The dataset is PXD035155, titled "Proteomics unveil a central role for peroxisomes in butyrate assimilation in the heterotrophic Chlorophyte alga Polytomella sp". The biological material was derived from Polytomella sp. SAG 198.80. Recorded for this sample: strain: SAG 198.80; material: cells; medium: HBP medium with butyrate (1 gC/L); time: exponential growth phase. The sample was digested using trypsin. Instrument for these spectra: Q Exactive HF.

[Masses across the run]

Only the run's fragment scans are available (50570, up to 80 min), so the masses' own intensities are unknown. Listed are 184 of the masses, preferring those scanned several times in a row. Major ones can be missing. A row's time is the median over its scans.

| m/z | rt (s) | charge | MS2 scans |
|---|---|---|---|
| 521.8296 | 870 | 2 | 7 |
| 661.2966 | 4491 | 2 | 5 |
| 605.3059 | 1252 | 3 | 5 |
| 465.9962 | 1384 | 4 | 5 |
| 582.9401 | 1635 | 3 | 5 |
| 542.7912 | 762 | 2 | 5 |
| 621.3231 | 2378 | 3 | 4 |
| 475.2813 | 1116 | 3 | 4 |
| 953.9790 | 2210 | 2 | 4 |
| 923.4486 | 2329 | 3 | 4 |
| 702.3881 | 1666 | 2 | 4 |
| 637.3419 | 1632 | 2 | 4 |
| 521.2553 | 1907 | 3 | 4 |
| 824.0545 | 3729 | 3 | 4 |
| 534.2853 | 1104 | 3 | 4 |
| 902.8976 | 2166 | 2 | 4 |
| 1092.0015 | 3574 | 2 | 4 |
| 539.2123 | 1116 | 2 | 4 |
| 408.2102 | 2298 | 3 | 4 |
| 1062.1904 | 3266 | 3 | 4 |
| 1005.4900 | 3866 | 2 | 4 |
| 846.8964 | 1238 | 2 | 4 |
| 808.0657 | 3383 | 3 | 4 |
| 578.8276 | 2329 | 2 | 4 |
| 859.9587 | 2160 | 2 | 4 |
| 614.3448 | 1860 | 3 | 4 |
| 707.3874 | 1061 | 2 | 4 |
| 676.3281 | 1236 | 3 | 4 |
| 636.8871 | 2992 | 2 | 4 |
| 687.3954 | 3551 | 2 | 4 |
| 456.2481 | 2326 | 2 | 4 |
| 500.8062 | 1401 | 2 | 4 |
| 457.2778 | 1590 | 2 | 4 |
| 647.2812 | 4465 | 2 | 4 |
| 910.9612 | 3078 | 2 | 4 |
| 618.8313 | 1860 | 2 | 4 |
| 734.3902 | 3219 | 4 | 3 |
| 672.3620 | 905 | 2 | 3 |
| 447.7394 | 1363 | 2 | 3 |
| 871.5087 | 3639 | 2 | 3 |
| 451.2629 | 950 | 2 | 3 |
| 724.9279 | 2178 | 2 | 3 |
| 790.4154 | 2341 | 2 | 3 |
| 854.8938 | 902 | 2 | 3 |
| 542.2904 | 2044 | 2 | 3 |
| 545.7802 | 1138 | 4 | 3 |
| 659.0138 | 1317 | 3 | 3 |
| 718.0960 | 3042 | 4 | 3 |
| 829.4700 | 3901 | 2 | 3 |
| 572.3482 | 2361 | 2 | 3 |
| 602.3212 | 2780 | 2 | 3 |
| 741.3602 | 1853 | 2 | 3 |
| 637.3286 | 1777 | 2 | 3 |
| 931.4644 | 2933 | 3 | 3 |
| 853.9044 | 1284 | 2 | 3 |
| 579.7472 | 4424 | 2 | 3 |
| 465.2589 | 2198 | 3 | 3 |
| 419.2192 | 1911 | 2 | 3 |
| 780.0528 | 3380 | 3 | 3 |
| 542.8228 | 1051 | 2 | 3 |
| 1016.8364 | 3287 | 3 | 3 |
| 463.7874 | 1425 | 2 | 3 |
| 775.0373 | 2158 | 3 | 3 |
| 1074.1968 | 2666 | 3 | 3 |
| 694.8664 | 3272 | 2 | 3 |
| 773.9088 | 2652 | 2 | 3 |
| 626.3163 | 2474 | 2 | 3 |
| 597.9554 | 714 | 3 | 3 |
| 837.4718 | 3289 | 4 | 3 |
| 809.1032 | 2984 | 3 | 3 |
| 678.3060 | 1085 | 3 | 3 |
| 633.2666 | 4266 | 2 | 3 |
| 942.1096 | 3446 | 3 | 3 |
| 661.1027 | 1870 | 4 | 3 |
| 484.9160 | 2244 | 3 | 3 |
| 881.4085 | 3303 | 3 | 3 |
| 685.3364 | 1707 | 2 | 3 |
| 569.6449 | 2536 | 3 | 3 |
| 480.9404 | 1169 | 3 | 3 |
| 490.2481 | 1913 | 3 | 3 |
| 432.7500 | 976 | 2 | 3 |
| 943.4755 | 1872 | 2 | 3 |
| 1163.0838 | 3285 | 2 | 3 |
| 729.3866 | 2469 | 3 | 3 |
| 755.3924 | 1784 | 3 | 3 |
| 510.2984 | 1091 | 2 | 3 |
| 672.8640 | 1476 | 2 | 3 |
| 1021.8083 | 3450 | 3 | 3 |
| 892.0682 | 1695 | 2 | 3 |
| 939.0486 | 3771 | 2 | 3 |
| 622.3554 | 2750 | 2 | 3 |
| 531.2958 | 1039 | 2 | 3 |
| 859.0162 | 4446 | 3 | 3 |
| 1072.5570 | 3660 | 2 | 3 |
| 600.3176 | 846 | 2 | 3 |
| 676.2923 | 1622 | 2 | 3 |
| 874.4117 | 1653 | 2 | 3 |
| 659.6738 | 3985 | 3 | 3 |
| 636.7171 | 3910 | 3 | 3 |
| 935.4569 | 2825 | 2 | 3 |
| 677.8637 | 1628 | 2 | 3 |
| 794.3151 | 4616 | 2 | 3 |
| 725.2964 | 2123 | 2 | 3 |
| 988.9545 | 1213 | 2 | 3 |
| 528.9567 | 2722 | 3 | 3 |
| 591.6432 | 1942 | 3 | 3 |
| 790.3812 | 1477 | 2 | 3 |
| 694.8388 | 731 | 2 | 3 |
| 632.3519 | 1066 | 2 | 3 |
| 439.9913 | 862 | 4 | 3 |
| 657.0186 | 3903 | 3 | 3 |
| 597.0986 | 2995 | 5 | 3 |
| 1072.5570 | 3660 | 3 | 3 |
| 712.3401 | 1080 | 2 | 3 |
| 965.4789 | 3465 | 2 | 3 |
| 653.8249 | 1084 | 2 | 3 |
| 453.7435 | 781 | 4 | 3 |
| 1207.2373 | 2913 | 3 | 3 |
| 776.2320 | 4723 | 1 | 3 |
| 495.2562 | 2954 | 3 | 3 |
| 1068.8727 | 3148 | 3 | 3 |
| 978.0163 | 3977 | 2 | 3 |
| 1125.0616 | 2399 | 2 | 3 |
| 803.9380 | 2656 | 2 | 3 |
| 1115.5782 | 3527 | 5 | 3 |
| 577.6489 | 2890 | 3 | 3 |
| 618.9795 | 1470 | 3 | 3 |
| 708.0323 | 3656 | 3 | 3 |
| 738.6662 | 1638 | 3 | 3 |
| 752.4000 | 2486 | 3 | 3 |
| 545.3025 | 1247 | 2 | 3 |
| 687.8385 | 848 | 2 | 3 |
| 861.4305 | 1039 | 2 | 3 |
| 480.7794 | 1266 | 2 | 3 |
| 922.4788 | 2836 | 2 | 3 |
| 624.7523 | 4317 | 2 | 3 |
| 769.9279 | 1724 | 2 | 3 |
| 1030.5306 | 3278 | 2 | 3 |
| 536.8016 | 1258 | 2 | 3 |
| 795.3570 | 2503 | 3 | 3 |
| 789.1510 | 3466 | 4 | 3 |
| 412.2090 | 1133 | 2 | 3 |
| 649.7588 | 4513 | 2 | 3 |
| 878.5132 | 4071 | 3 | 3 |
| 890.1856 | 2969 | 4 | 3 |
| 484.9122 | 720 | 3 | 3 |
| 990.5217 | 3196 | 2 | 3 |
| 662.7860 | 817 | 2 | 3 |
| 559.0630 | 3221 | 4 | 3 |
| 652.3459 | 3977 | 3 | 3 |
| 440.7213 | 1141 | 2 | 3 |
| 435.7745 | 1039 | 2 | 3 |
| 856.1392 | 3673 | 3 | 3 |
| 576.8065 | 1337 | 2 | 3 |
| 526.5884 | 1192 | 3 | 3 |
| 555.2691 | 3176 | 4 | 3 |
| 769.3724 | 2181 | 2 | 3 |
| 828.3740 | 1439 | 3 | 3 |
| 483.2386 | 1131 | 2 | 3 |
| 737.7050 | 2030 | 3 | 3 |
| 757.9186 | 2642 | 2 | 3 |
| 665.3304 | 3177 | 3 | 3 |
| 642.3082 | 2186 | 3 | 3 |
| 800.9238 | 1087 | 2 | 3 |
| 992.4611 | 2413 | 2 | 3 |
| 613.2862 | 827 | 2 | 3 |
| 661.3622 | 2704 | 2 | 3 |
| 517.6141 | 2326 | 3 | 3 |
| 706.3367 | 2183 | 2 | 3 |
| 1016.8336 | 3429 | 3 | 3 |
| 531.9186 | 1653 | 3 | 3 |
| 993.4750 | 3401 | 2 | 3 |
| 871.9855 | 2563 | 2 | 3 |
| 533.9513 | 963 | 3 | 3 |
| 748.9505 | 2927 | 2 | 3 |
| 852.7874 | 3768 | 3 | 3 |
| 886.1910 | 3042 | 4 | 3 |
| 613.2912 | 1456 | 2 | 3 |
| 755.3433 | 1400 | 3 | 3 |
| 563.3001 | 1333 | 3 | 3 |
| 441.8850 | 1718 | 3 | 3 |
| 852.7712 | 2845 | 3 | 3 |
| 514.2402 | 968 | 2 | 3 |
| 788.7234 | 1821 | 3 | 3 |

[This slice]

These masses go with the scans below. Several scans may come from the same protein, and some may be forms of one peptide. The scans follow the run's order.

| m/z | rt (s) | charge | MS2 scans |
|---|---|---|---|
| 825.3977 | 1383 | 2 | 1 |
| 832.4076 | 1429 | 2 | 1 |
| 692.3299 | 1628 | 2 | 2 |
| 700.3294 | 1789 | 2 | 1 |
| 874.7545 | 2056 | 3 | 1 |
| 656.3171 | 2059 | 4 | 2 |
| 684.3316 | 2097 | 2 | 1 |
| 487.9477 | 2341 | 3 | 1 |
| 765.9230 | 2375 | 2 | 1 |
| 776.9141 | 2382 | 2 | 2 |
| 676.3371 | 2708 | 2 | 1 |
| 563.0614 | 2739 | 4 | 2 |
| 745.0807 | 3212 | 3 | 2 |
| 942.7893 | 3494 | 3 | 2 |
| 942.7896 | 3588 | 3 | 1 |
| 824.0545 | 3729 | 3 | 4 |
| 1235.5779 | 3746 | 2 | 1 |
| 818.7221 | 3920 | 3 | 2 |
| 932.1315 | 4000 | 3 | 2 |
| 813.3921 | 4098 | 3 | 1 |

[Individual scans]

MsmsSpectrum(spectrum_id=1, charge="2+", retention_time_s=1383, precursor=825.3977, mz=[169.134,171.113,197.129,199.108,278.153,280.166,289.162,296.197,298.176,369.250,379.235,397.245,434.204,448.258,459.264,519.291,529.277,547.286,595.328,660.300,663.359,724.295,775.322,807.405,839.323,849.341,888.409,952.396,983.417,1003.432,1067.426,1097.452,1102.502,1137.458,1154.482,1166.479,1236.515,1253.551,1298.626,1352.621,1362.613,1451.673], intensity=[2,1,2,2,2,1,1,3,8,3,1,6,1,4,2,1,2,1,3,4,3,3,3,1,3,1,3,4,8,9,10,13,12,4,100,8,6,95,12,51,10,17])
Ions assigned: 169.134 -> internal PV-CO, 171.113 -> a2, 197.129 -> internal PV, 199.108 -> b2, 280.166 -> b3-H2O, 289.162 -> y2, 296.197 -> internal PVV, 298.176 -> b3, 369.250 -> a4, 379.235 -> b4-H2O, 397.245 -> b4, 459.264 -> y4, 663.359 -> y6, 983.417 -> y8, 1097.452 -> y9, 1137.458 -> y10-NH3, 1154.482 -> y10, 1236.515 -> y11-NH3, 1253.551 -> y11, 1352.621 -> y12
Shortlist: {"TPVVVGNC[Carbamidomethyl]C[Carbamidomethyl]GFAVNR": 0.99}

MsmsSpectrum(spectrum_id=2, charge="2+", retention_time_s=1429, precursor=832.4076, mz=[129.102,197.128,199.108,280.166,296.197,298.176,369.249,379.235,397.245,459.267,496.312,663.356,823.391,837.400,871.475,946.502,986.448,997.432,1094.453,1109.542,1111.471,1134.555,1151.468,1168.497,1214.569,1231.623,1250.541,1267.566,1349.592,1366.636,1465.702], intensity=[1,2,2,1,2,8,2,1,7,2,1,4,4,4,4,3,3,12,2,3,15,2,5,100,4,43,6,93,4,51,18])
Relative to scan 1, the neutral mass is about 14.02 Da heavier. Recurring here: scan 1's b2, b3, b4, y4 and y6. Shifted by that mass: scan 1's y8 to 997.432, y9 to 1111.471, y10 to 1168.497, y11 to 1267.566, y12 to 1366.636.
Ions assigned: 197.128 -> internal PV, 199.108 -> b2, 280.166 -> b3-H2O, 296.197 -> internal PVV, 298.176 -> b3, 369.249 -> a4, 379.235 -> b4-H2O, 397.245 -> b4, 459.267 -> y4, 496.312 -> b5, 663.356 -> y6, 823.391 -> parent-H2O(2+), 837.400 -> y7, 997.432 -> y8, 1094.453 -> y9-NH3, 1111.471 -> y9, 1151.468 -> y10-NH3, 1168.497 -> y10, 1250.541 -> y11-NH3, 1267.566 -> y11, 1366.636 -> y12, 1465.702 -> y13
Shortlist: {"TPVVVGNC[Carbamidomethyl]C[Propionamide]GFAVNR": 0.90}

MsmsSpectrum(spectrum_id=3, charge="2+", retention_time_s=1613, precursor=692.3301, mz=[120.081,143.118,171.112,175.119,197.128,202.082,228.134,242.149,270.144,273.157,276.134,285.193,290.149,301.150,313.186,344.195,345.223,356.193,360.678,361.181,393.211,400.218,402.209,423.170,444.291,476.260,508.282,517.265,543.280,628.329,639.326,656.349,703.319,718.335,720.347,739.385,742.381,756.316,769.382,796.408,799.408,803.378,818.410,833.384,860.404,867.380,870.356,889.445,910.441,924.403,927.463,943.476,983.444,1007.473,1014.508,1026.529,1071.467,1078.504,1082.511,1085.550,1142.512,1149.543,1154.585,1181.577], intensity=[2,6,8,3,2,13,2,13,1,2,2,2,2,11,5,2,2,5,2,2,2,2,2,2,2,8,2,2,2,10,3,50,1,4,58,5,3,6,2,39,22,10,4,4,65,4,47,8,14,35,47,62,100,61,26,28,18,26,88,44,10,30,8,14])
Ions assigned: 120.081 -> immonium F, 143.118 -> a2, 171.112 -> b2, 175.119 -> y1, 242.149 -> b3, 285.193 -> a4, 313.186 -> b4, 360.678 -> y6(2+), 402.209 -> y3-NH3, 476.260 -> y4, 656.349 -> y6-CH4SO, 703.319 -> y6-NH3, 720.347 -> y6, 860.404 -> y8-CH4SO, 867.380 -> y7, 924.403 -> y8, 1007.473 -> y9-CH4SO, 1071.467 -> y9, 1078.504 -> y10-CH4SO, 1142.512 -> y10, 1149.543 -> y11-CH4SO
Shortlist: {"AVAAFGM[Oxidation]PM[Oxidation]GPFR": 0.99}

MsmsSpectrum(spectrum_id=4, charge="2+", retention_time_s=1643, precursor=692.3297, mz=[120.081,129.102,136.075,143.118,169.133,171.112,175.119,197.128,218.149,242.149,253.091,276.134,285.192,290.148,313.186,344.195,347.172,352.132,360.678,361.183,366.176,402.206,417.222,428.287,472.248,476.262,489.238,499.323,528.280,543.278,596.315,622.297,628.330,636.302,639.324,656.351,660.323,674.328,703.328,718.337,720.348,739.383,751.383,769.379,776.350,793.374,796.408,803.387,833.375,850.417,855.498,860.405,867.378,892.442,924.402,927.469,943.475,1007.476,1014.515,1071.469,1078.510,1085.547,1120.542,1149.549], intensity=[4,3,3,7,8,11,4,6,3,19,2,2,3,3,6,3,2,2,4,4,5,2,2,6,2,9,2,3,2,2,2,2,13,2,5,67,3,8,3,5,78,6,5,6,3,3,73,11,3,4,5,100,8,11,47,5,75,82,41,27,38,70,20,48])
Same precursor as scan 3. Shared peaks include that scan's b4, y1, y4, y6, y6(2+), y7, y8 and y9.
Ions assigned: 120.081 -> immonium F, 143.118 -> a2, 171.112 -> b2, 175.119 -> y1, 242.149 -> b3, 276.134 -> internal AFG, 285.192 -> a4, 290.148 -> internal AAF, 313.186 -> b4, 347.172 -> internal AAFG, 352.132 -> internal FGM[Oxidation], 360.678 -> y6(2+), 476.262 -> y4, 656.351 -> y6-CH4SO, 703.328 -> y6-NH3, 720.348 -> y6, 803.387 -> y7-CH4SO, 860.405 -> y8-CH4SO, 867.378 -> y7, 924.402 -> y8, 1007.476 -> y9-CH4SO, 1071.469 -> y9, 1078.510 -> y10-CH4SO, 1149.549 -> y11-CH4SO
Shortlist: {"AVAAFGM[Oxidation]PM[Oxidation]GPFR": 0.99}

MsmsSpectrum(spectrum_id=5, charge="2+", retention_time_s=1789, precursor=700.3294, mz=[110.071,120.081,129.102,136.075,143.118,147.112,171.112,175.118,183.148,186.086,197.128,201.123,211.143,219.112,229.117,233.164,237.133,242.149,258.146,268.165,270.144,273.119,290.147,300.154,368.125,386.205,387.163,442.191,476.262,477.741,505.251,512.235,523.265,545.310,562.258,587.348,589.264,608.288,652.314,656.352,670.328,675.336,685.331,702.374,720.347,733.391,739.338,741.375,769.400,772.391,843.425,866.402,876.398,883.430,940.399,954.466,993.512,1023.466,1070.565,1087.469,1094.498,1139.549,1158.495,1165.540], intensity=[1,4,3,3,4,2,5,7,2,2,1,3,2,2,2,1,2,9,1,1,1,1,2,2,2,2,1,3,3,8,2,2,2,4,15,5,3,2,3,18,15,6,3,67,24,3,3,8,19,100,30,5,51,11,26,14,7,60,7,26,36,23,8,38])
Compared with scan 3, the neutral mass is about 16.00 Da heavier. The peaks in common include scan 3's b2, b3, y1, y4 and y6. Shifted by that mass: scan 3's y8 to 940.399, y9 to 1087.469, y10 to 1158.495.
Ions assigned: 120.081 -> immonium F, 143.118 -> a2, 171.112 -> b2, 175.118 -> y1, 242.149 -> b3, 442.191 -> y7(2+), 476.262 -> y4, 656.352 -> y6-CH4SO, 720.347 -> y6, 876.398 -> y8-CH4SO, 940.399 -> y8, 1023.466 -> y9-CH4SO, 1087.469 -> y9, 1158.495 -> y10, 1165.540 -> y11-CH4SO
Shortlist: {"AVAAFGM[Dioxidation]PM[Oxidation]GPFR": 0.90}

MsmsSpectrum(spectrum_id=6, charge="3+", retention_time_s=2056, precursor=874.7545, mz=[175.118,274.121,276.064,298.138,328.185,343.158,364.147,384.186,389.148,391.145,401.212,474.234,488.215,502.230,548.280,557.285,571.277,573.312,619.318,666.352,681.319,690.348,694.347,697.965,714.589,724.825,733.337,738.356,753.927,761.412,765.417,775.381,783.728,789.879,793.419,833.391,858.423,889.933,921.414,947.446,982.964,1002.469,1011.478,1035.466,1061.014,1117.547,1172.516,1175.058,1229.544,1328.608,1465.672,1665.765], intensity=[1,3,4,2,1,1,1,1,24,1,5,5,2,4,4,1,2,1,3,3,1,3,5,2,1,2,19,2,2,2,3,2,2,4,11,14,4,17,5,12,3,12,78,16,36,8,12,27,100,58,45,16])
Ions assigned: 175.118 -> y1, 274.121 -> b2, 276.064 -> internal C[Carbamidomethyl]D, 328.185 -> internal DLV, 343.158 -> internal VGAD, 384.186 -> y3-NH3, 389.148 -> b3, 401.212 -> y3, 474.234 -> a4, 488.215 -> internal C[Carbamidomethyl]DLV, 502.230 -> b4, 548.280 -> y4, 619.318 -> y5, 690.348 -> y6, 724.825 -> y13-NH3(2+), 733.337 -> y13(2+), 789.879 -> y14(2+), 833.391 -> y15(2+), 889.933 -> y16(2+), 921.414 -> y8, 947.446 -> y17(2+), 982.964 -> y18(2+), 1002.469 -> b19(2+), 1011.478 -> y19(2+), 1035.466 -> y9, 1061.014 -> y20(2+), 1117.547 -> y21(2+), 1172.516 -> y10, 1175.058 -> y22(2+), 1229.544 -> y11, 1328.608 -> y12, 1465.672 -> y13, 1665.765 -> y15
Shortlist: {"LC[Carbamidomethyl]DLVGADISLHVGHNC[Carbamidomethyl]AAAFPER": 0.99}

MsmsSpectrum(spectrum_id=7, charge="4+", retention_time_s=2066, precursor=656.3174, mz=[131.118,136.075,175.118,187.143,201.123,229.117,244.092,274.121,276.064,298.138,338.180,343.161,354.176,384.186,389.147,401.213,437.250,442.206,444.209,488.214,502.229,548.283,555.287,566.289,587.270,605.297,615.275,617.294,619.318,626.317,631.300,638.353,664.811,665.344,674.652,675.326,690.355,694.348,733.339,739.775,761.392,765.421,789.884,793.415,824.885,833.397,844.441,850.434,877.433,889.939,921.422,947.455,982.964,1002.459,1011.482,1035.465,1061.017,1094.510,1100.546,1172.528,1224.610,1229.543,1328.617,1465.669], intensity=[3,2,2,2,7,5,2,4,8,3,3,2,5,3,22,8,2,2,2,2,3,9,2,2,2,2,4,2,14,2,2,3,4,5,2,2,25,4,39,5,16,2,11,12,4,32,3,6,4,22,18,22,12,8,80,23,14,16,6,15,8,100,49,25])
Same neutral mass as scan 6, at another charge and at about the same time. Recurring here: that scan's y13(2+), y14(2+), y15(2+), y16(2+), y17(2+), y18(2+), y19(2+) and y20(2+).
Ions assigned: 175.118 -> y1, 201.123 -> internal IS, 229.117 -> internal DL, 244.092 -> internal GAD, 274.121 -> b2, 276.064 -> internal C[Carbamidomethyl]D, 338.180 -> internal SLH, 343.161 -> internal VGAD, 384.186 -> y3-NH3, 389.147 -> b3, 401.213 -> y3, 437.250 -> internal SLHV, 488.214 -> internal C[Carbamidomethyl]DLV, 502.229 -> b4, 548.283 -> y4, 615.275 -> y11(2+), 619.318 -> y5, 664.811 -> y12(2+), 674.652 -> y19(3+), 690.355 -> y6, 733.339 -> y13(2+), 761.392 -> y7, 789.884 -> y14(2+), 824.885 -> y15-NH3(2+), 833.397 -> y15(2+), 889.939 -> y16(2+), 921.422 -> y8, 947.455 -> y17(2+), 982.964 -> y18(2+), 1011.482 -> y19(2+), 1035.465 -> y9, 1061.017 -> y20(2+), 1172.528 -> y10, 1229.543 -> y11, 1328.617 -> y12, 1465.669 -> y13
Shortlist: {"LC[Carbamidomethyl]DLVGADISLHVGHNC[Carbamidomethyl]AAAFPER": 0.99}

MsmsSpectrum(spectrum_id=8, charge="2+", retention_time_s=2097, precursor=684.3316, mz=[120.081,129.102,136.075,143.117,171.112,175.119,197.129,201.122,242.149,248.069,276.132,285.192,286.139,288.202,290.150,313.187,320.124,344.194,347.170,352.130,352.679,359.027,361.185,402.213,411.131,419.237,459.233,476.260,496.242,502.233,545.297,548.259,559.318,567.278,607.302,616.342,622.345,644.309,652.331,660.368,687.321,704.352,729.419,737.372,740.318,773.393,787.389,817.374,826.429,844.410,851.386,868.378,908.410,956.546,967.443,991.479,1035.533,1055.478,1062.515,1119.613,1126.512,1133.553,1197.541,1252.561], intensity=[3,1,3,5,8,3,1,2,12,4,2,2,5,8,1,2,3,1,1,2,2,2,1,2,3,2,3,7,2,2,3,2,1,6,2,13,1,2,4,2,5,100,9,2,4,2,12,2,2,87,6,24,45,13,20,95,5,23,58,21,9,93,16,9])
Compared with scan 4, this peptide measures about 16.00 Da lighter. Recurring here: that scan's b2, b3, b4, y1 and y4. Shifted by that mass, divided by the ion's charge: scan 4's y6 to 704.352, y6(2+) to 352.679, y7 to 851.386, y8 to 908.410, y9 to 1055.478.
Ions assigned: 120.081 -> immonium F, 143.117 -> a2, 171.112 -> b2, 175.119 -> y1, 242.149 -> b3, 276.132 -> internal AFG, 285.192 -> a4, 290.150 -> internal AAF, 313.187 -> b4, 347.170 -> internal AAFG, 352.130 -> internal FGM[Oxidation], 352.679 -> y6(2+), 402.213 -> y3-NH3, 419.237 -> y3, 459.233 -> y4-NH3, 476.260 -> y4, 607.302 -> y5, 652.331 -> parent-CH4SO(2+), 687.321 -> y6-NH3, 704.352 -> y6, 787.389 -> y7-CH4SO, 844.410 -> y8-CH4SO, 851.386 -> y7, 908.410 -> y8, 991.479 -> y9-CH4SO, 1055.478 -> y9, 1062.515 -> y10-CH4SO, 1126.512 -> y10, 1133.553 -> y11-CH4SO, 1197.541 -> y11
Shortlist: {"AVAAFGM[Oxidation]PMGPFR": 0.99}

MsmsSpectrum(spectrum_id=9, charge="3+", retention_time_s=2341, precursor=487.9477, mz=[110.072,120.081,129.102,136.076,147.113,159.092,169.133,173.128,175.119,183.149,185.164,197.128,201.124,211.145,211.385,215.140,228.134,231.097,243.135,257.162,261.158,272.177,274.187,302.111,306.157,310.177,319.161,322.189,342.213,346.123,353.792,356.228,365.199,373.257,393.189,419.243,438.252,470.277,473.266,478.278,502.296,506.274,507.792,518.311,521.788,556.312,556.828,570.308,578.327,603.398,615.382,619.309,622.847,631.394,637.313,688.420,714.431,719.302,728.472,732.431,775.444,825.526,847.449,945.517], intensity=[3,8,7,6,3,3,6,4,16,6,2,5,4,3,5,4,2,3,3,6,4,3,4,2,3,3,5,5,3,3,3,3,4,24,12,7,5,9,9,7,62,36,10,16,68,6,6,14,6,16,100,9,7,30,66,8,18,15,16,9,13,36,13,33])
Ions assigned: 110.072 -> immonium H, 175.119 -> y1, 183.149 -> internal PL-CO, 211.145 -> internal PL, 215.140 -> internal LE-CO, 228.134 -> a3, 243.135 -> internal LE, 257.162 -> y2-NH3, 274.187 -> y2, 306.157 -> internal PAH, 319.161 -> b6(2+), 322.189 -> internal AHI, 356.228 -> y3-NH3, 373.257 -> y3, 393.189 -> b4, 419.243 -> internal PAHI, 470.277 -> y8-NH3(2+), 478.278 -> a5, 502.296 -> y4, 506.274 -> b5, 615.382 -> y5, 619.309 -> b6-H2O, 637.313 -> b6, 728.472 -> y6, 825.526 -> y7, 847.449 -> b8
Shortlist: {"SPAHIMPLLEVVR": 0.99}

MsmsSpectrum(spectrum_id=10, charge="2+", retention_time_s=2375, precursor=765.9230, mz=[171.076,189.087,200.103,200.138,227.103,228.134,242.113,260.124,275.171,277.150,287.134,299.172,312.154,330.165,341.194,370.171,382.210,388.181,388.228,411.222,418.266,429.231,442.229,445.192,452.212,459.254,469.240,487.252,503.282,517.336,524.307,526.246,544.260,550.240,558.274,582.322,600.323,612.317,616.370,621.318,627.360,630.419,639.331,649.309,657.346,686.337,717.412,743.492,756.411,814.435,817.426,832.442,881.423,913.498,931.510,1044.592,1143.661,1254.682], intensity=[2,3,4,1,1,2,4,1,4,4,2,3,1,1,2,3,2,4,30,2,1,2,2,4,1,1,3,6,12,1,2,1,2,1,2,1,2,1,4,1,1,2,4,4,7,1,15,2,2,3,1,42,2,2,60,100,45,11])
Ions assigned: 171.076 -> b2-H2O, 189.087 -> b2, 200.103 -> internal AQ, 200.138 -> y2-H2O, 228.134 -> internal QV, 242.113 -> b3-H2O, 260.124 -> b3, 275.171 -> y3, 287.134 -> internal SAQ, 299.172 -> internal AQV, 312.154 -> internal DTI-H2O, 330.165 -> internal DTI, 370.171 -> b4-H2O, 388.181 -> b4, 429.231 -> internal LVDT, 445.192 -> internal DTID, 459.254 -> a5, 469.240 -> b5-H2O, 487.252 -> b5, 503.282 -> y5, 582.322 -> b6-H2O, 616.370 -> y6, 627.360 -> y12-H2O(2+), 717.412 -> y7, 814.435 -> b8, 832.442 -> y8, 913.498 -> y9-H2O, 931.510 -> y9, 1044.592 -> y10, 1143.661 -> y11, 1254.682 -> y12-NH3
Shortlist: {"TSAQVLVDTIDLGAK": 0.99}

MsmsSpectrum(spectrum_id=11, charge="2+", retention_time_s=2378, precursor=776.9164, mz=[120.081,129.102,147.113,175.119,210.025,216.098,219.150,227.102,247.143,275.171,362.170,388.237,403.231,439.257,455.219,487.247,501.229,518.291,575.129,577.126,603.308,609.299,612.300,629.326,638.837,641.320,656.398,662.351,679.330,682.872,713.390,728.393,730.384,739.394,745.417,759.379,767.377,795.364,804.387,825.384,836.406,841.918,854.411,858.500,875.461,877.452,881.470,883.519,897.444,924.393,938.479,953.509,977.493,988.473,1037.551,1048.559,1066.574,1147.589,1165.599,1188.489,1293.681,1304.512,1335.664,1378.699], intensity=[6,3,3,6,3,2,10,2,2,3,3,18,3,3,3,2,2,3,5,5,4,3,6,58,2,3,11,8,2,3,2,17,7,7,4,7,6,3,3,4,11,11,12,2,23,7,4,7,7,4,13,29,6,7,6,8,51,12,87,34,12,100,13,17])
Against scan 10, this peptide measures about 21.99 Da heavier. Shared peaks include scan 10's b5 and y3. Moved by the same mass: that scan's y7 to 739.394, y8 to 854.411, y9 to 953.509, y10 to 1066.574.
Ions assigned: 129.102 -> y1-H2O, 147.113 -> y1, 275.171 -> y3, 487.247 -> b5, 638.837 -> y12-NH3(2+), 682.872 -> y13(2+), 739.394 -> y7, 836.406 -> y8-H2O, 854.411 -> y8, 953.509 -> y9, 1048.559 -> y10-H2O, 1066.574 -> y10, 1293.681 -> y12, 1335.664 -> b13
Shortlist: {"TSAQVLVDTIDLGAK + a sodium ion in place of a proton (+21.982 Da) (site open)": 0.90}

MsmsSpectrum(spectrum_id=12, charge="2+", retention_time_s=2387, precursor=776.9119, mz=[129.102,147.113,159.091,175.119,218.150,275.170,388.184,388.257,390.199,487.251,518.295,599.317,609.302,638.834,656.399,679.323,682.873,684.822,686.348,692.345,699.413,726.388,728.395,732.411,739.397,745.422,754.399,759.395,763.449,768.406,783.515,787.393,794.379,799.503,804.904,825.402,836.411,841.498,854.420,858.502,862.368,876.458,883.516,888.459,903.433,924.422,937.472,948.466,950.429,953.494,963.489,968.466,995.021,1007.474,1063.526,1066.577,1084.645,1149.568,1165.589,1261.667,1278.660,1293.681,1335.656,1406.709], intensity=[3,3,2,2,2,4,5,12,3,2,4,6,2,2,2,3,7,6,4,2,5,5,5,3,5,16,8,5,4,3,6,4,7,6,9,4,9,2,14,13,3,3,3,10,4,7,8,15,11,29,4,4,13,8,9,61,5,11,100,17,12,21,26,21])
The same precursor as scan 11 and at about the same time. A modification may sit on another residue here, which would move the fragments between the two sites. Shared peaks include that scan's b13, y1, y3, y8, y9, y10, y12 and y13(2+).
Ions assigned: 129.102 -> y1-H2O, 147.113 -> y1, 218.150 -> y2, 275.170 -> y3, 388.184 -> b4, 388.257 -> y4, 487.251 -> b5, 638.834 -> y12-NH3(2+), 682.873 -> y13(2+), 699.413 -> b7, 726.388 -> y14(2+), 768.406 -> parent-NH3(2+), 836.411 -> b8, 854.420 -> y8, 937.472 -> b9, 953.494 -> y9, 1066.577 -> y10, 1165.589 -> b11, 1278.660 -> b12, 1293.681 -> y12, 1335.656 -> b13, 1406.709 -> b14
Shortlist: {"TSAQVLVDTIDLGAK with a sodium ion in place of a proton (+21.982 Da) (unlocalised)": 0.90}

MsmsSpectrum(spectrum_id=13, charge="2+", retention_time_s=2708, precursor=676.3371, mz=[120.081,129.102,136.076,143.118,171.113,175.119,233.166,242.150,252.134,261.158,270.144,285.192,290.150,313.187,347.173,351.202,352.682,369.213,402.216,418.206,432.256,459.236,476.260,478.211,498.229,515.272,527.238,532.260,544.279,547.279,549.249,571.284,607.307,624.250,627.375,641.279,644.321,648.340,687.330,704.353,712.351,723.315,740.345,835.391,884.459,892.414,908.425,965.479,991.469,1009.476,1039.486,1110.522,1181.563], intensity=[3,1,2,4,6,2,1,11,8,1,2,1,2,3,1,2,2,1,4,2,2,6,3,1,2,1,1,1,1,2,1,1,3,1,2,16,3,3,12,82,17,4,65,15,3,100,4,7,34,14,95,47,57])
Relative to scan 8, this peptide measures about 15.99 Da lighter. The peaks in common include scan 8's b2, b3, b4, y1, y4, y5, y6 and y6(2+). Shifted by that mass: that scan's y7 to 835.391, y8 to 892.414, y9 to 1039.486, y10 to 1110.522, y11 to 1181.563.
Ions assigned: 120.081 -> immonium F, 143.118 -> a2, 171.113 -> b2, 175.119 -> y1, 242.150 -> b3, 285.192 -> a4, 290.150 -> internal AAF, 313.187 -> b4, 347.173 -> internal AAFG, 352.682 -> y6(2+), 402.216 -> y3-NH3, 418.206 -> y7(2+), 459.236 -> y4-NH3, 476.260 -> y4, 607.307 -> y5, 687.330 -> y6-NH3, 704.353 -> y6, 835.391 -> y7, 892.414 -> y8, 1039.486 -> y9, 1110.522 -> y10, 1181.563 -> y11
Shortlist: {"AVAAFGMPMGPFR": 0.99}

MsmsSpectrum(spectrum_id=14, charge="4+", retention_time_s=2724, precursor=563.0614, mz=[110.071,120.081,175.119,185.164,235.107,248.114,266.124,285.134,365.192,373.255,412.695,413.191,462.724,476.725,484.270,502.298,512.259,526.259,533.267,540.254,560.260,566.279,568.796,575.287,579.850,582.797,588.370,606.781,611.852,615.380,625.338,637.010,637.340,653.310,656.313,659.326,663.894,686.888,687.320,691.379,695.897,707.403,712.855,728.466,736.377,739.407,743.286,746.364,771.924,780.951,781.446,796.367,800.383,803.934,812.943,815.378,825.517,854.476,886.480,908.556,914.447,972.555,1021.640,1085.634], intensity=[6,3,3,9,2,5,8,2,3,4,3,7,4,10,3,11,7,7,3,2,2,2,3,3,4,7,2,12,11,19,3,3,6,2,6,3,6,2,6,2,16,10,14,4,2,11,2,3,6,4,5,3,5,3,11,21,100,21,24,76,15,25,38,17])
Relative to scan 9, the neutral mass is about 787.40 Da heavier. Recurring here: scan 9's y1, y3, y4, y5, y6 and y7. Moved by the same mass, divided by the ion's charge: scan 9's b6(2+) to 712.855 (b13(2+) here).
Ions assigned: 110.071 -> immonium H, 120.081 -> immonium F, 175.119 -> y1, 185.164 -> a2, 235.107 -> internal FS, 266.124 -> internal GAH, 285.134 -> internal HF, 365.192 -> internal VGAH, 373.255 -> y3, 413.191 -> internal GAHF, 502.298 -> y4, 579.850 -> y10-CH4SO(2+), 582.797 -> b11(2+), 611.852 -> y10(2+), 615.380 -> y5, 637.010 -> y16(3+), 637.340 -> y16(3+)+i, 663.894 -> y12-CH4SO(2+), 686.888 -> y12-H2O(2+), 695.897 -> y12(2+), 712.855 -> b13(2+), 728.466 -> y6, 739.407 -> y13(2+), 780.951 -> y14-CH4SO(2+), 781.446 -> y14-CH4SO(2+)+i, 803.934 -> y14-H2O(2+), 812.943 -> y14(2+), 825.517 -> y7, 854.476 -> y15-CH4SO(2+), 886.480 -> y15(2+), 908.556 -> y8-CH4SO, 972.555 -> y8, 1021.640 -> y9-CH4SO, 1085.634 -> y9
Shortlist: {"LVGAHFFSPAHIM[Oxidation]PLLEVVR": 0.99}

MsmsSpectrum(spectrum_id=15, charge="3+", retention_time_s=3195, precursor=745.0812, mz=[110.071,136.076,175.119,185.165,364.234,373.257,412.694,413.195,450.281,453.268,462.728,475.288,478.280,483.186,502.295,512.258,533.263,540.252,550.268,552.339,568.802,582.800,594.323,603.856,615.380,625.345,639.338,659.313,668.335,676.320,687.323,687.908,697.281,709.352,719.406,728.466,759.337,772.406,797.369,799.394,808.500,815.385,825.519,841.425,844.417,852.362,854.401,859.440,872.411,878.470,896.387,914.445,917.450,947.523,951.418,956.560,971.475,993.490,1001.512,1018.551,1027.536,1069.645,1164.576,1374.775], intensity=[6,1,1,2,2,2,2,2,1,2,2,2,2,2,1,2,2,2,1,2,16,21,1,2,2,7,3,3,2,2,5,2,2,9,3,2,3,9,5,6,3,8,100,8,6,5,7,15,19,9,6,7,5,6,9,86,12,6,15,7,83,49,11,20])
Compared with scan 14, the neutral mass is about 15.99 Da lighter. Shared peaks include scan 14's b11(2+), y1, y3, y4, y5, y6 and y7. Shifted by that mass, divided by the ion's charge: that scan's y8 to 956.560, y9 to 1069.645, y10(2+) to 603.856, y12(2+) to 687.908, y15(2+) to 878.470.
Ions assigned: 110.071 -> immonium H, 175.119 -> y1, 185.165 -> a2, 373.257 -> y3, 413.195 -> internal GAHF, 450.281 -> a5, 453.268 -> internal PLLE, 478.280 -> b5, 502.295 -> y4, 552.339 -> internal PLLEV, 582.800 -> b11(2+), 603.856 -> y10(2+), 615.380 -> y5, 625.345 -> b6, 639.338 -> b12(2+), 687.908 -> y12(2+), 728.466 -> y6, 772.406 -> b7, 808.500 -> y7-NH3, 825.519 -> y7, 841.425 -> b8-H2O, 859.440 -> b8, 878.470 -> y15(2+), 956.560 -> y8, 1027.536 -> b10, 1069.645 -> y9, 1164.576 -> b11, 1374.775 -> y12
Shortlist: {"LVGAHFFSPAHIMPLLEVVR": 0.99}

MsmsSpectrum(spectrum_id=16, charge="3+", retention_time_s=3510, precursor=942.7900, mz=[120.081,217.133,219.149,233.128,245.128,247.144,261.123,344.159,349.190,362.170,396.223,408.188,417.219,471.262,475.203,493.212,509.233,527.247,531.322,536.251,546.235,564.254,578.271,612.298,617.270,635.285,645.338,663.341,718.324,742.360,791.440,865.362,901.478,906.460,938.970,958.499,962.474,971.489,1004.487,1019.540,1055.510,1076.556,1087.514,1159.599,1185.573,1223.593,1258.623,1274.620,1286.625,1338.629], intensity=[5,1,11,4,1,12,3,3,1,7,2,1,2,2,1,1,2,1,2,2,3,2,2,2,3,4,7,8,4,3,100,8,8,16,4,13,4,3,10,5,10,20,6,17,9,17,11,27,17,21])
Ions assigned: 120.081 -> immonium F, 217.133 -> internal FP-CO, 219.149 -> a2, 233.128 -> internal PY-CO, 245.128 -> internal FP, 247.144 -> b2, 261.123 -> internal PY, 344.159 -> internal PYT-H2O, 362.170 -> internal PYT, 396.223 -> y6(2+), 408.188 -> internal FPY, 417.219 -> internal PYR, 493.212 -> internal PYTM, 509.233 -> internal FPYT, 531.322 -> y4, 612.298 -> y10(2+), 635.285 -> internal PYTMAA, 791.440 -> y6, 906.460 -> y7, 962.474 -> y17-NH3(2+), 1019.540 -> y8, 1076.556 -> y9, 1159.599 -> y10-CH4SO, 1223.593 -> y10, 1274.620 -> b22-NH3(2+), 1338.629 -> y11
Shortlist: {"VFFPYTMAATM[Oxidation]LVDM[Oxidation]GIDPYRIDK": 0.45, "VFFPYTM[Oxidation]AATMLVDM[Oxidation]GIDPYRIDK": 0.45}
The site of the modification is ambiguous.

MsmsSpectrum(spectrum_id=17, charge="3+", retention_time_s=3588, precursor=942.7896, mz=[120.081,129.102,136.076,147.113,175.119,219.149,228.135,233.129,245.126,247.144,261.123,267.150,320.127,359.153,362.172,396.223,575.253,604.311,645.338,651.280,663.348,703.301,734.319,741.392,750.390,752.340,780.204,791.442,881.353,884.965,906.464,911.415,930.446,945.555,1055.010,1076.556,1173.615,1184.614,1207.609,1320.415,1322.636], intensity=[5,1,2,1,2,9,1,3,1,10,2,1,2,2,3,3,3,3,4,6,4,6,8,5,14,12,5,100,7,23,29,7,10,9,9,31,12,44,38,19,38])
Ions assigned: 120.081 -> immonium F, 129.102 -> y1-H2O, 136.076 -> immonium Y, 147.113 -> y1, 219.149 -> a2, 233.129 -> internal PY-CO, 245.126 -> internal FP, 247.144 -> b2, 261.123 -> internal PY, 320.127 -> internal TM[Oxidation]A, 362.172 -> internal PYT, 396.223 -> y6(2+), 604.311 -> y10(2+), 645.338 -> internal PYRID, 651.280 -> internal PYTM[Oxidation]AA, 791.442 -> y6, 906.464 -> y7, 1076.556 -> y9, 1207.609 -> y10, 1322.636 -> y11
Shortlist: {"VFFPYTM[Oxidation]AATM[Oxidation]LVDMGIDPYRIDK": 0.90}

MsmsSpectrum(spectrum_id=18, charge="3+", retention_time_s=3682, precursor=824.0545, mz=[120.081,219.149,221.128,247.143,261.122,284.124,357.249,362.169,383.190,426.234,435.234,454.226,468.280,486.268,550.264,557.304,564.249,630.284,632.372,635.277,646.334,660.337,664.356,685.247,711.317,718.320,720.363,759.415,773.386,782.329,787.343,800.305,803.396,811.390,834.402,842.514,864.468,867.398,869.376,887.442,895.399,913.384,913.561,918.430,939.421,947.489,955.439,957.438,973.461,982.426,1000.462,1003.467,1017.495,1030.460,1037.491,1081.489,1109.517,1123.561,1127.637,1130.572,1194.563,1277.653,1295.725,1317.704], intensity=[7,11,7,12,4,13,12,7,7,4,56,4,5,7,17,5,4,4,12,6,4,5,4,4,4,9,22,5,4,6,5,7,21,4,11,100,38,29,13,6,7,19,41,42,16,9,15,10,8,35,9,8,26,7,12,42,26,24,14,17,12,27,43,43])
Against scan 17, the neutral mass is about 356.21 Da lighter. Shared peaks include scan 17's b2. Shifted by that mass: scan 17's y6 to 435.234 (y3 here), y7 to 550.264 (y4 here), y9 to 720.363 (y6 here).
Ions assigned: 120.081 -> immonium F, 219.149 -> a2, 247.143 -> b2, 362.169 -> internal PYT, 383.190 -> internal GIDP, 435.234 -> y3, 550.264 -> y4, 564.249 -> internal PYTMA, 720.363 -> y6, 803.396 -> y7-CH4SO, 867.398 -> y7, 918.430 -> y8-CH4SO, 939.421 -> b8-H2O, 957.438 -> b8, 982.426 -> y8, 1017.495 -> y9-CH4SO, 1030.460 -> y18-NH3(2+), 1081.489 -> y9, 1130.572 -> y10-CH4SO, 1194.563 -> y10
Shortlist: {"VFFPYTMAATM[Oxidation]LVDM[Oxidation]GIDPYR": 0.75, "VFFPYTM[Oxidation]AATMLVDM[Oxidation]GIDPYR": 0.15}
The site of the modification is ambiguous.

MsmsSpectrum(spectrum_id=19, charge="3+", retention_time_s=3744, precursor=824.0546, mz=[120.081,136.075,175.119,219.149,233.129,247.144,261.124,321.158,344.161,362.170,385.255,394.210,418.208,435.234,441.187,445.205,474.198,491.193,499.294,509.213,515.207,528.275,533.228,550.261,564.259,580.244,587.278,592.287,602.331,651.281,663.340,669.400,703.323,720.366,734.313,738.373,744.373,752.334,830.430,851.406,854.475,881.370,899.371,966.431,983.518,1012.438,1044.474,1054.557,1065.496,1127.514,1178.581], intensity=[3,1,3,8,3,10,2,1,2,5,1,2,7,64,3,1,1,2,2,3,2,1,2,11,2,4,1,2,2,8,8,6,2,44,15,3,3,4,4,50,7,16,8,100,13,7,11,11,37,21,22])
Relative to scan 17, this peptide measures about 356.20 Da lighter. Shared peaks include that scan's b2. Moved by the same mass: scan 17's y6 to 435.234 (y3 here), y7 to 550.261 (y4 here), y9 to 720.366 (y6 here), y10 to 851.406 (y7 here), y11 to 966.431 (y8 here).
Ions assigned: 120.081 -> immonium F, 136.075 -> immonium Y, 175.119 -> y1, 219.149 -> a2, 233.129 -> internal PY-CO, 247.144 -> b2, 261.124 -> internal PY, 321.158 -> y2-NH3, 344.161 -> internal PYT-H2O, 362.170 -> internal PYT, 394.210 -> b3, 418.208 -> y3-NH3, 435.234 -> y3, 533.228 -> y4-NH3, 550.261 -> y4, 580.244 -> internal PYTM[Oxidation]A, 651.281 -> internal PYTM[Oxidation]AA, 663.340 -> y5, 720.366 -> y6, 851.406 -> y7, 966.431 -> y8, 1044.474 -> b9, 1065.496 -> y9, 1127.514 -> b10-H2O, 1178.581 -> y10
Shortlist: {"VFFPYTM[Oxidation]AATM[Oxidation]LVDMGIDPYR": 0.99}

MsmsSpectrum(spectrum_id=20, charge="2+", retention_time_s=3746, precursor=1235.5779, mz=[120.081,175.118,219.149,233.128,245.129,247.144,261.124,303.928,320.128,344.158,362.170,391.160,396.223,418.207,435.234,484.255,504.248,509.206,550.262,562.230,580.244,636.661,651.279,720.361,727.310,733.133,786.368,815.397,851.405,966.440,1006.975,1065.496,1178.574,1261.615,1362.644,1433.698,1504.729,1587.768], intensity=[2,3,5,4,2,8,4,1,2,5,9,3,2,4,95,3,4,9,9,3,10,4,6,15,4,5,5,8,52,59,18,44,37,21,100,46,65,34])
The same neutral mass as scan 19, in a different charge state and at about the same time. Shared peaks include scan 19's y1, y3, y4, y6, y7, y8, y9 and y10.
Ions assigned: 120.081 -> immonium F, 175.118 -> y1, 219.149 -> a2, 233.128 -> internal PY-CO, 245.129 -> internal FP, 247.144 -> b2, 261.124 -> internal PY, 320.128 -> internal TM[Oxidation]A, 344.158 -> internal PYT-H2O, 362.170 -> internal PYT, 391.160 -> internal TM[Oxidation]AA, 418.207 -> y3-NH3, 435.234 -> y3, 509.206 -> internal PYTM[Oxidation], 550.262 -> y4, 580.244 -> internal PYTM[Oxidation]A, 651.279 -> internal PYTM[Oxidation]AA, 720.361 -> y6, 851.405 -> y7, 966.440 -> y8, 1065.496 -> y9, 1178.574 -> y10, 1261.615 -> y11-CH4SO, 1433.698 -> y13-CH4SO, 1504.729 -> b13
Shortlist: {"VFFPYTM[Oxidation]AATM[Oxidation]LVDMGIDPYR": 0.90}

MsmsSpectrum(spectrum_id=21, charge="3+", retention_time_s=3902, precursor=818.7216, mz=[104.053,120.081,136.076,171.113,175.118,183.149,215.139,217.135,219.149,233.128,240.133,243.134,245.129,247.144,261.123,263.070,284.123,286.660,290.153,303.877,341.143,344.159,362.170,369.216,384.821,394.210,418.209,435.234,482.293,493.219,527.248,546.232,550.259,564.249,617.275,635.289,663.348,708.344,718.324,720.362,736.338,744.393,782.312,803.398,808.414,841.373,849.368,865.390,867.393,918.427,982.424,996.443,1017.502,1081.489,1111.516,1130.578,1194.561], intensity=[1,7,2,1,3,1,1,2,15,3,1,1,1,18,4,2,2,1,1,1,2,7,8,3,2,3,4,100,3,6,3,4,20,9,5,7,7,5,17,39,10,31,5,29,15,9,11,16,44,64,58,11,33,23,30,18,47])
Relative to scan 20, the neutral mass is about 16.00 Da lighter. Shared peaks include that scan's b2, y1, y3, y4 and y6.
Ions assigned: 104.053 -> immonium M, 120.081 -> immonium F, 136.076 -> immonium Y, 171.113 -> internal GI, 175.118 -> y1, 219.149 -> a2, 233.128 -> internal PY-CO, 245.129 -> internal FP, 247.144 -> b2, 261.123 -> internal PY, 263.070 -> internal DM[Oxidation], 344.159 -> internal PYT-H2O, 362.170 -> internal PYT, 394.210 -> b3, 418.209 -> y3-NH3, 435.234 -> y3, 550.259 -> y4, 564.249 -> internal PYTMA, 663.348 -> y5, 720.362 -> y6, 803.398 -> y7-CH4SO, 841.373 -> y15-H2O(2+), 867.393 -> y7, 918.427 -> y8-CH4SO, 982.424 -> y8, 1081.489 -> y9, 1111.516 -> b10-H2O, 1130.578 -> y10-CH4SO, 1194.561 -> y10
Shortlist: {"VFFPYTMAATMLVDM[Oxidation]GIDPYR": 0.99}

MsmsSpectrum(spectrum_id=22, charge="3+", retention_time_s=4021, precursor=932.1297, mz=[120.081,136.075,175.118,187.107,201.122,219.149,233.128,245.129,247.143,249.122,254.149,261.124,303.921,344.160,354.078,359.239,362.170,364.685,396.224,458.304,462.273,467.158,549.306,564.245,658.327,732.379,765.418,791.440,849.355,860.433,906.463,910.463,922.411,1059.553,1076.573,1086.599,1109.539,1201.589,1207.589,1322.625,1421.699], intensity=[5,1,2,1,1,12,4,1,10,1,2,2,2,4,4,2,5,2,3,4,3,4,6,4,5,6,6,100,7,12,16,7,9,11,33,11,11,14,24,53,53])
Against scan 17, this peptide measures about 31.98 Da lighter. The peaks in common include that scan's b2, y6, y6(2+), y7, y9, y10 and y11.
Ions assigned: 120.081 -> immonium F, 136.075 -> immonium Y, 219.149 -> a2, 233.128 -> internal PY-CO, 245.129 -> internal FP, 247.143 -> b2, 261.124 -> internal PY, 344.160 -> internal PYT-H2O, 362.170 -> internal PYT, 396.224 -> y6(2+), 564.245 -> internal PYTMA, 791.440 -> y6, 906.463 -> y7, 910.463 -> y16-H2O(2+), 1059.553 -> y9-NH3, 1076.573 -> y9, 1201.589 -> b21-H2O(2+), 1207.589 -> y10, 1322.625 -> y11, 1421.699 -> y12
Shortlist: {"VFFPYTMAATMLVDMGIDPYRIDK": 0.90}

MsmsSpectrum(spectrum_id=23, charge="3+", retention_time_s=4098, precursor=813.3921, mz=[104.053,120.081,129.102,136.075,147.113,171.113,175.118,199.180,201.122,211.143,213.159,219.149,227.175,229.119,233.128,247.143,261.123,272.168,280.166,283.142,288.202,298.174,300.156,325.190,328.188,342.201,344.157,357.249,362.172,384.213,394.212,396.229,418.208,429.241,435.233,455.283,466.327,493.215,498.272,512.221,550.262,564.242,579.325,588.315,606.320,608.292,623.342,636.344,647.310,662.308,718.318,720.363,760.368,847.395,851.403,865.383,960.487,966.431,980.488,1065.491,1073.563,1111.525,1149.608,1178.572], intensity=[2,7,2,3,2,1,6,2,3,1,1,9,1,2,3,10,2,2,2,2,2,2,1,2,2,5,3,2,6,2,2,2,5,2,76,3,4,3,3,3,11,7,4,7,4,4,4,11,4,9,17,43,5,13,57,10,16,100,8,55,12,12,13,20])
Relative to scan 21, the neutral mass is about 15.99 Da lighter. Shared peaks include that scan's b2, b3, y1, y3, y4 and y6. Moved by the same mass: that scan's y7 to 851.403, y8 to 966.431, y9 to 1065.491, y10 to 1178.572.
Ions assigned: 104.053 -> immonium M, 120.081 -> immonium F, 136.075 -> immonium Y, 171.113 -> internal GI, 175.118 -> y1, 201.122 -> internal ID-CO, 213.159 -> internal LV, 219.149 -> a2, 229.119 -> internal ID, 233.128 -> internal PY-CO, 247.143 -> b2, 261.123 -> internal PY, 344.157 -> internal PYT-H2O, 362.172 -> internal PYT, 394.212 -> b3, 418.208 -> y3-NH3, 435.233 -> y3, 550.262 -> y4, 564.242 -> internal PYTMA, 720.363 -> y6, 851.403 -> y7, 966.431 -> y8, 1065.491 -> y9, 1111.525 -> b10-H2O, 1178.572 -> y10
Shortlist: {"VFFPYTMAATMLVDMGIDPYR": 0.99}

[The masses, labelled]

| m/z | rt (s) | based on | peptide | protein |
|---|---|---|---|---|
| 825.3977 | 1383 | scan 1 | TPVVVGNC[Carbamidomethyl]C[Carbamidomethyl]GFAVNR | 3-hydroxyacyl-CoA dehydrogenase (A0A7S0UTE4) |
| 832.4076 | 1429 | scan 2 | TPVVVGNC[Carbamidomethyl]C[Propionamide]GFAVNR | 3-hydroxyacyl-CoA dehydrogenase (A0A7S0UTE4) |
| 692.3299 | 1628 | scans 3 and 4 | AVAAFGM[Oxidation]PM[Oxidation]GPFR | 3-hydroxyacyl-CoA dehydrogenase (A0A7S0UTE4) |
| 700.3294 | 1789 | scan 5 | AVAAFGM[Dioxidation]PM[Oxidation]GPFR | 3-hydroxyacyl-CoA dehydrogenase (A0A7S0UTE4) |
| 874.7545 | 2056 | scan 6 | LC[Carbamidomethyl]DLVGADISLHVGHNC[Carbamidomethyl]AAAFPER | 3-hydroxyacyl-CoA dehydrogenase (A0A7S0UTE4) |
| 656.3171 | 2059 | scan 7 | LC[Carbamidomethyl]DLVGADISLHVGHNC[Carbamidomethyl]AAAFPER | 3-hydroxyacyl-CoA dehydrogenase (A0A7S0UTE4) |
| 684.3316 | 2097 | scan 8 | AVAAFGM[Oxidation]PMGPFR | 3-hydroxyacyl-CoA dehydrogenase (A0A7S0UTE4) |
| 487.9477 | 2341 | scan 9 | SPAHIMPLLEVVR | 3-hydroxyacyl-CoA dehydrogenase (A0A7S0UTE4) |
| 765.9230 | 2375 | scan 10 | TSAQVLVDTIDLGAK | 3-hydroxyacyl-CoA dehydrogenase (A0A7S0UTE4) |
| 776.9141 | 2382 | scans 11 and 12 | TSAQVLVDTIDLGAK plus a sodium ion in place of a proton (+21.982 Da), site not determined | 3-hydroxyacyl-CoA dehydrogenase (A0A7S0UTE4) |
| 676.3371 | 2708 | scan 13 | AVAAFGMPMGPFR | 3-hydroxyacyl-CoA dehydrogenase (A0A7S0UTE4) |
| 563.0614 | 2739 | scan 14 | LVGAHFFSPAHIM[Oxidation]PLLEVVR | 3-hydroxyacyl-CoA dehydrogenase (A0A7S0UTE4) |
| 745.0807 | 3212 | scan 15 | LVGAHFFSPAHIMPLLEVVR | 3-hydroxyacyl-CoA dehydrogenase (A0A7S0UTE4) |
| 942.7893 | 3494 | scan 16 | VFFPYTMAATM[Oxidation]LVDM[Oxidation]GIDPYRIDK (site uncertain) | 3-hydroxyacyl-CoA dehydrogenase (A0A7S0UTE4) |
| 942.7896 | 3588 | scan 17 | VFFPYTM[Oxidation]AATM[Oxidation]LVDMGIDPYRIDK | 3-hydroxyacyl-CoA dehydrogenase (A0A7S0UTE4) |
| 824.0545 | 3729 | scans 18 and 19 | VFFPYTM[Oxidation]AATM[Oxidation]LVDMGIDPYR | 3-hydroxyacyl-CoA dehydrogenase (A0A7S0UTE4) |
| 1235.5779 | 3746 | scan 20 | VFFPYTM[Oxidation]AATM[Oxidation]LVDMGIDPYR | 3-hydroxyacyl-CoA dehydrogenase (A0A7S0UTE4) |
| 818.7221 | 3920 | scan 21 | VFFPYTMAATMLVDM[Oxidation]GIDPYR | 3-hydroxyacyl-CoA dehydrogenase (A0A7S0UTE4) |
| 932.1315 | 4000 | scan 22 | VFFPYTMAATMLVDMGIDPYRIDK | 3-hydroxyacyl-CoA dehydrogenase (A0A7S0UTE4) |
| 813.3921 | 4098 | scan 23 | VFFPYTMAATMLVDMGIDPYR | 3-hydroxyacyl-CoA dehydrogenase (A0A7S0UTE4) |

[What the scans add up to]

- Scans 1, 2, 3, 4, 5, 6, 7, 8, 9, 10, 11, 12, 13, 14, 15, 16, 17, 18, 19, 20, 21, 22 and 23: 8 peptides of 3-hydroxyacyl-CoA dehydrogenase (PPAR00522_LOCUS4198, A0A7S0UTE4, Polytomella parva). These scans cover residues 444-463, 467-481 and 485-560 of its 747 residues.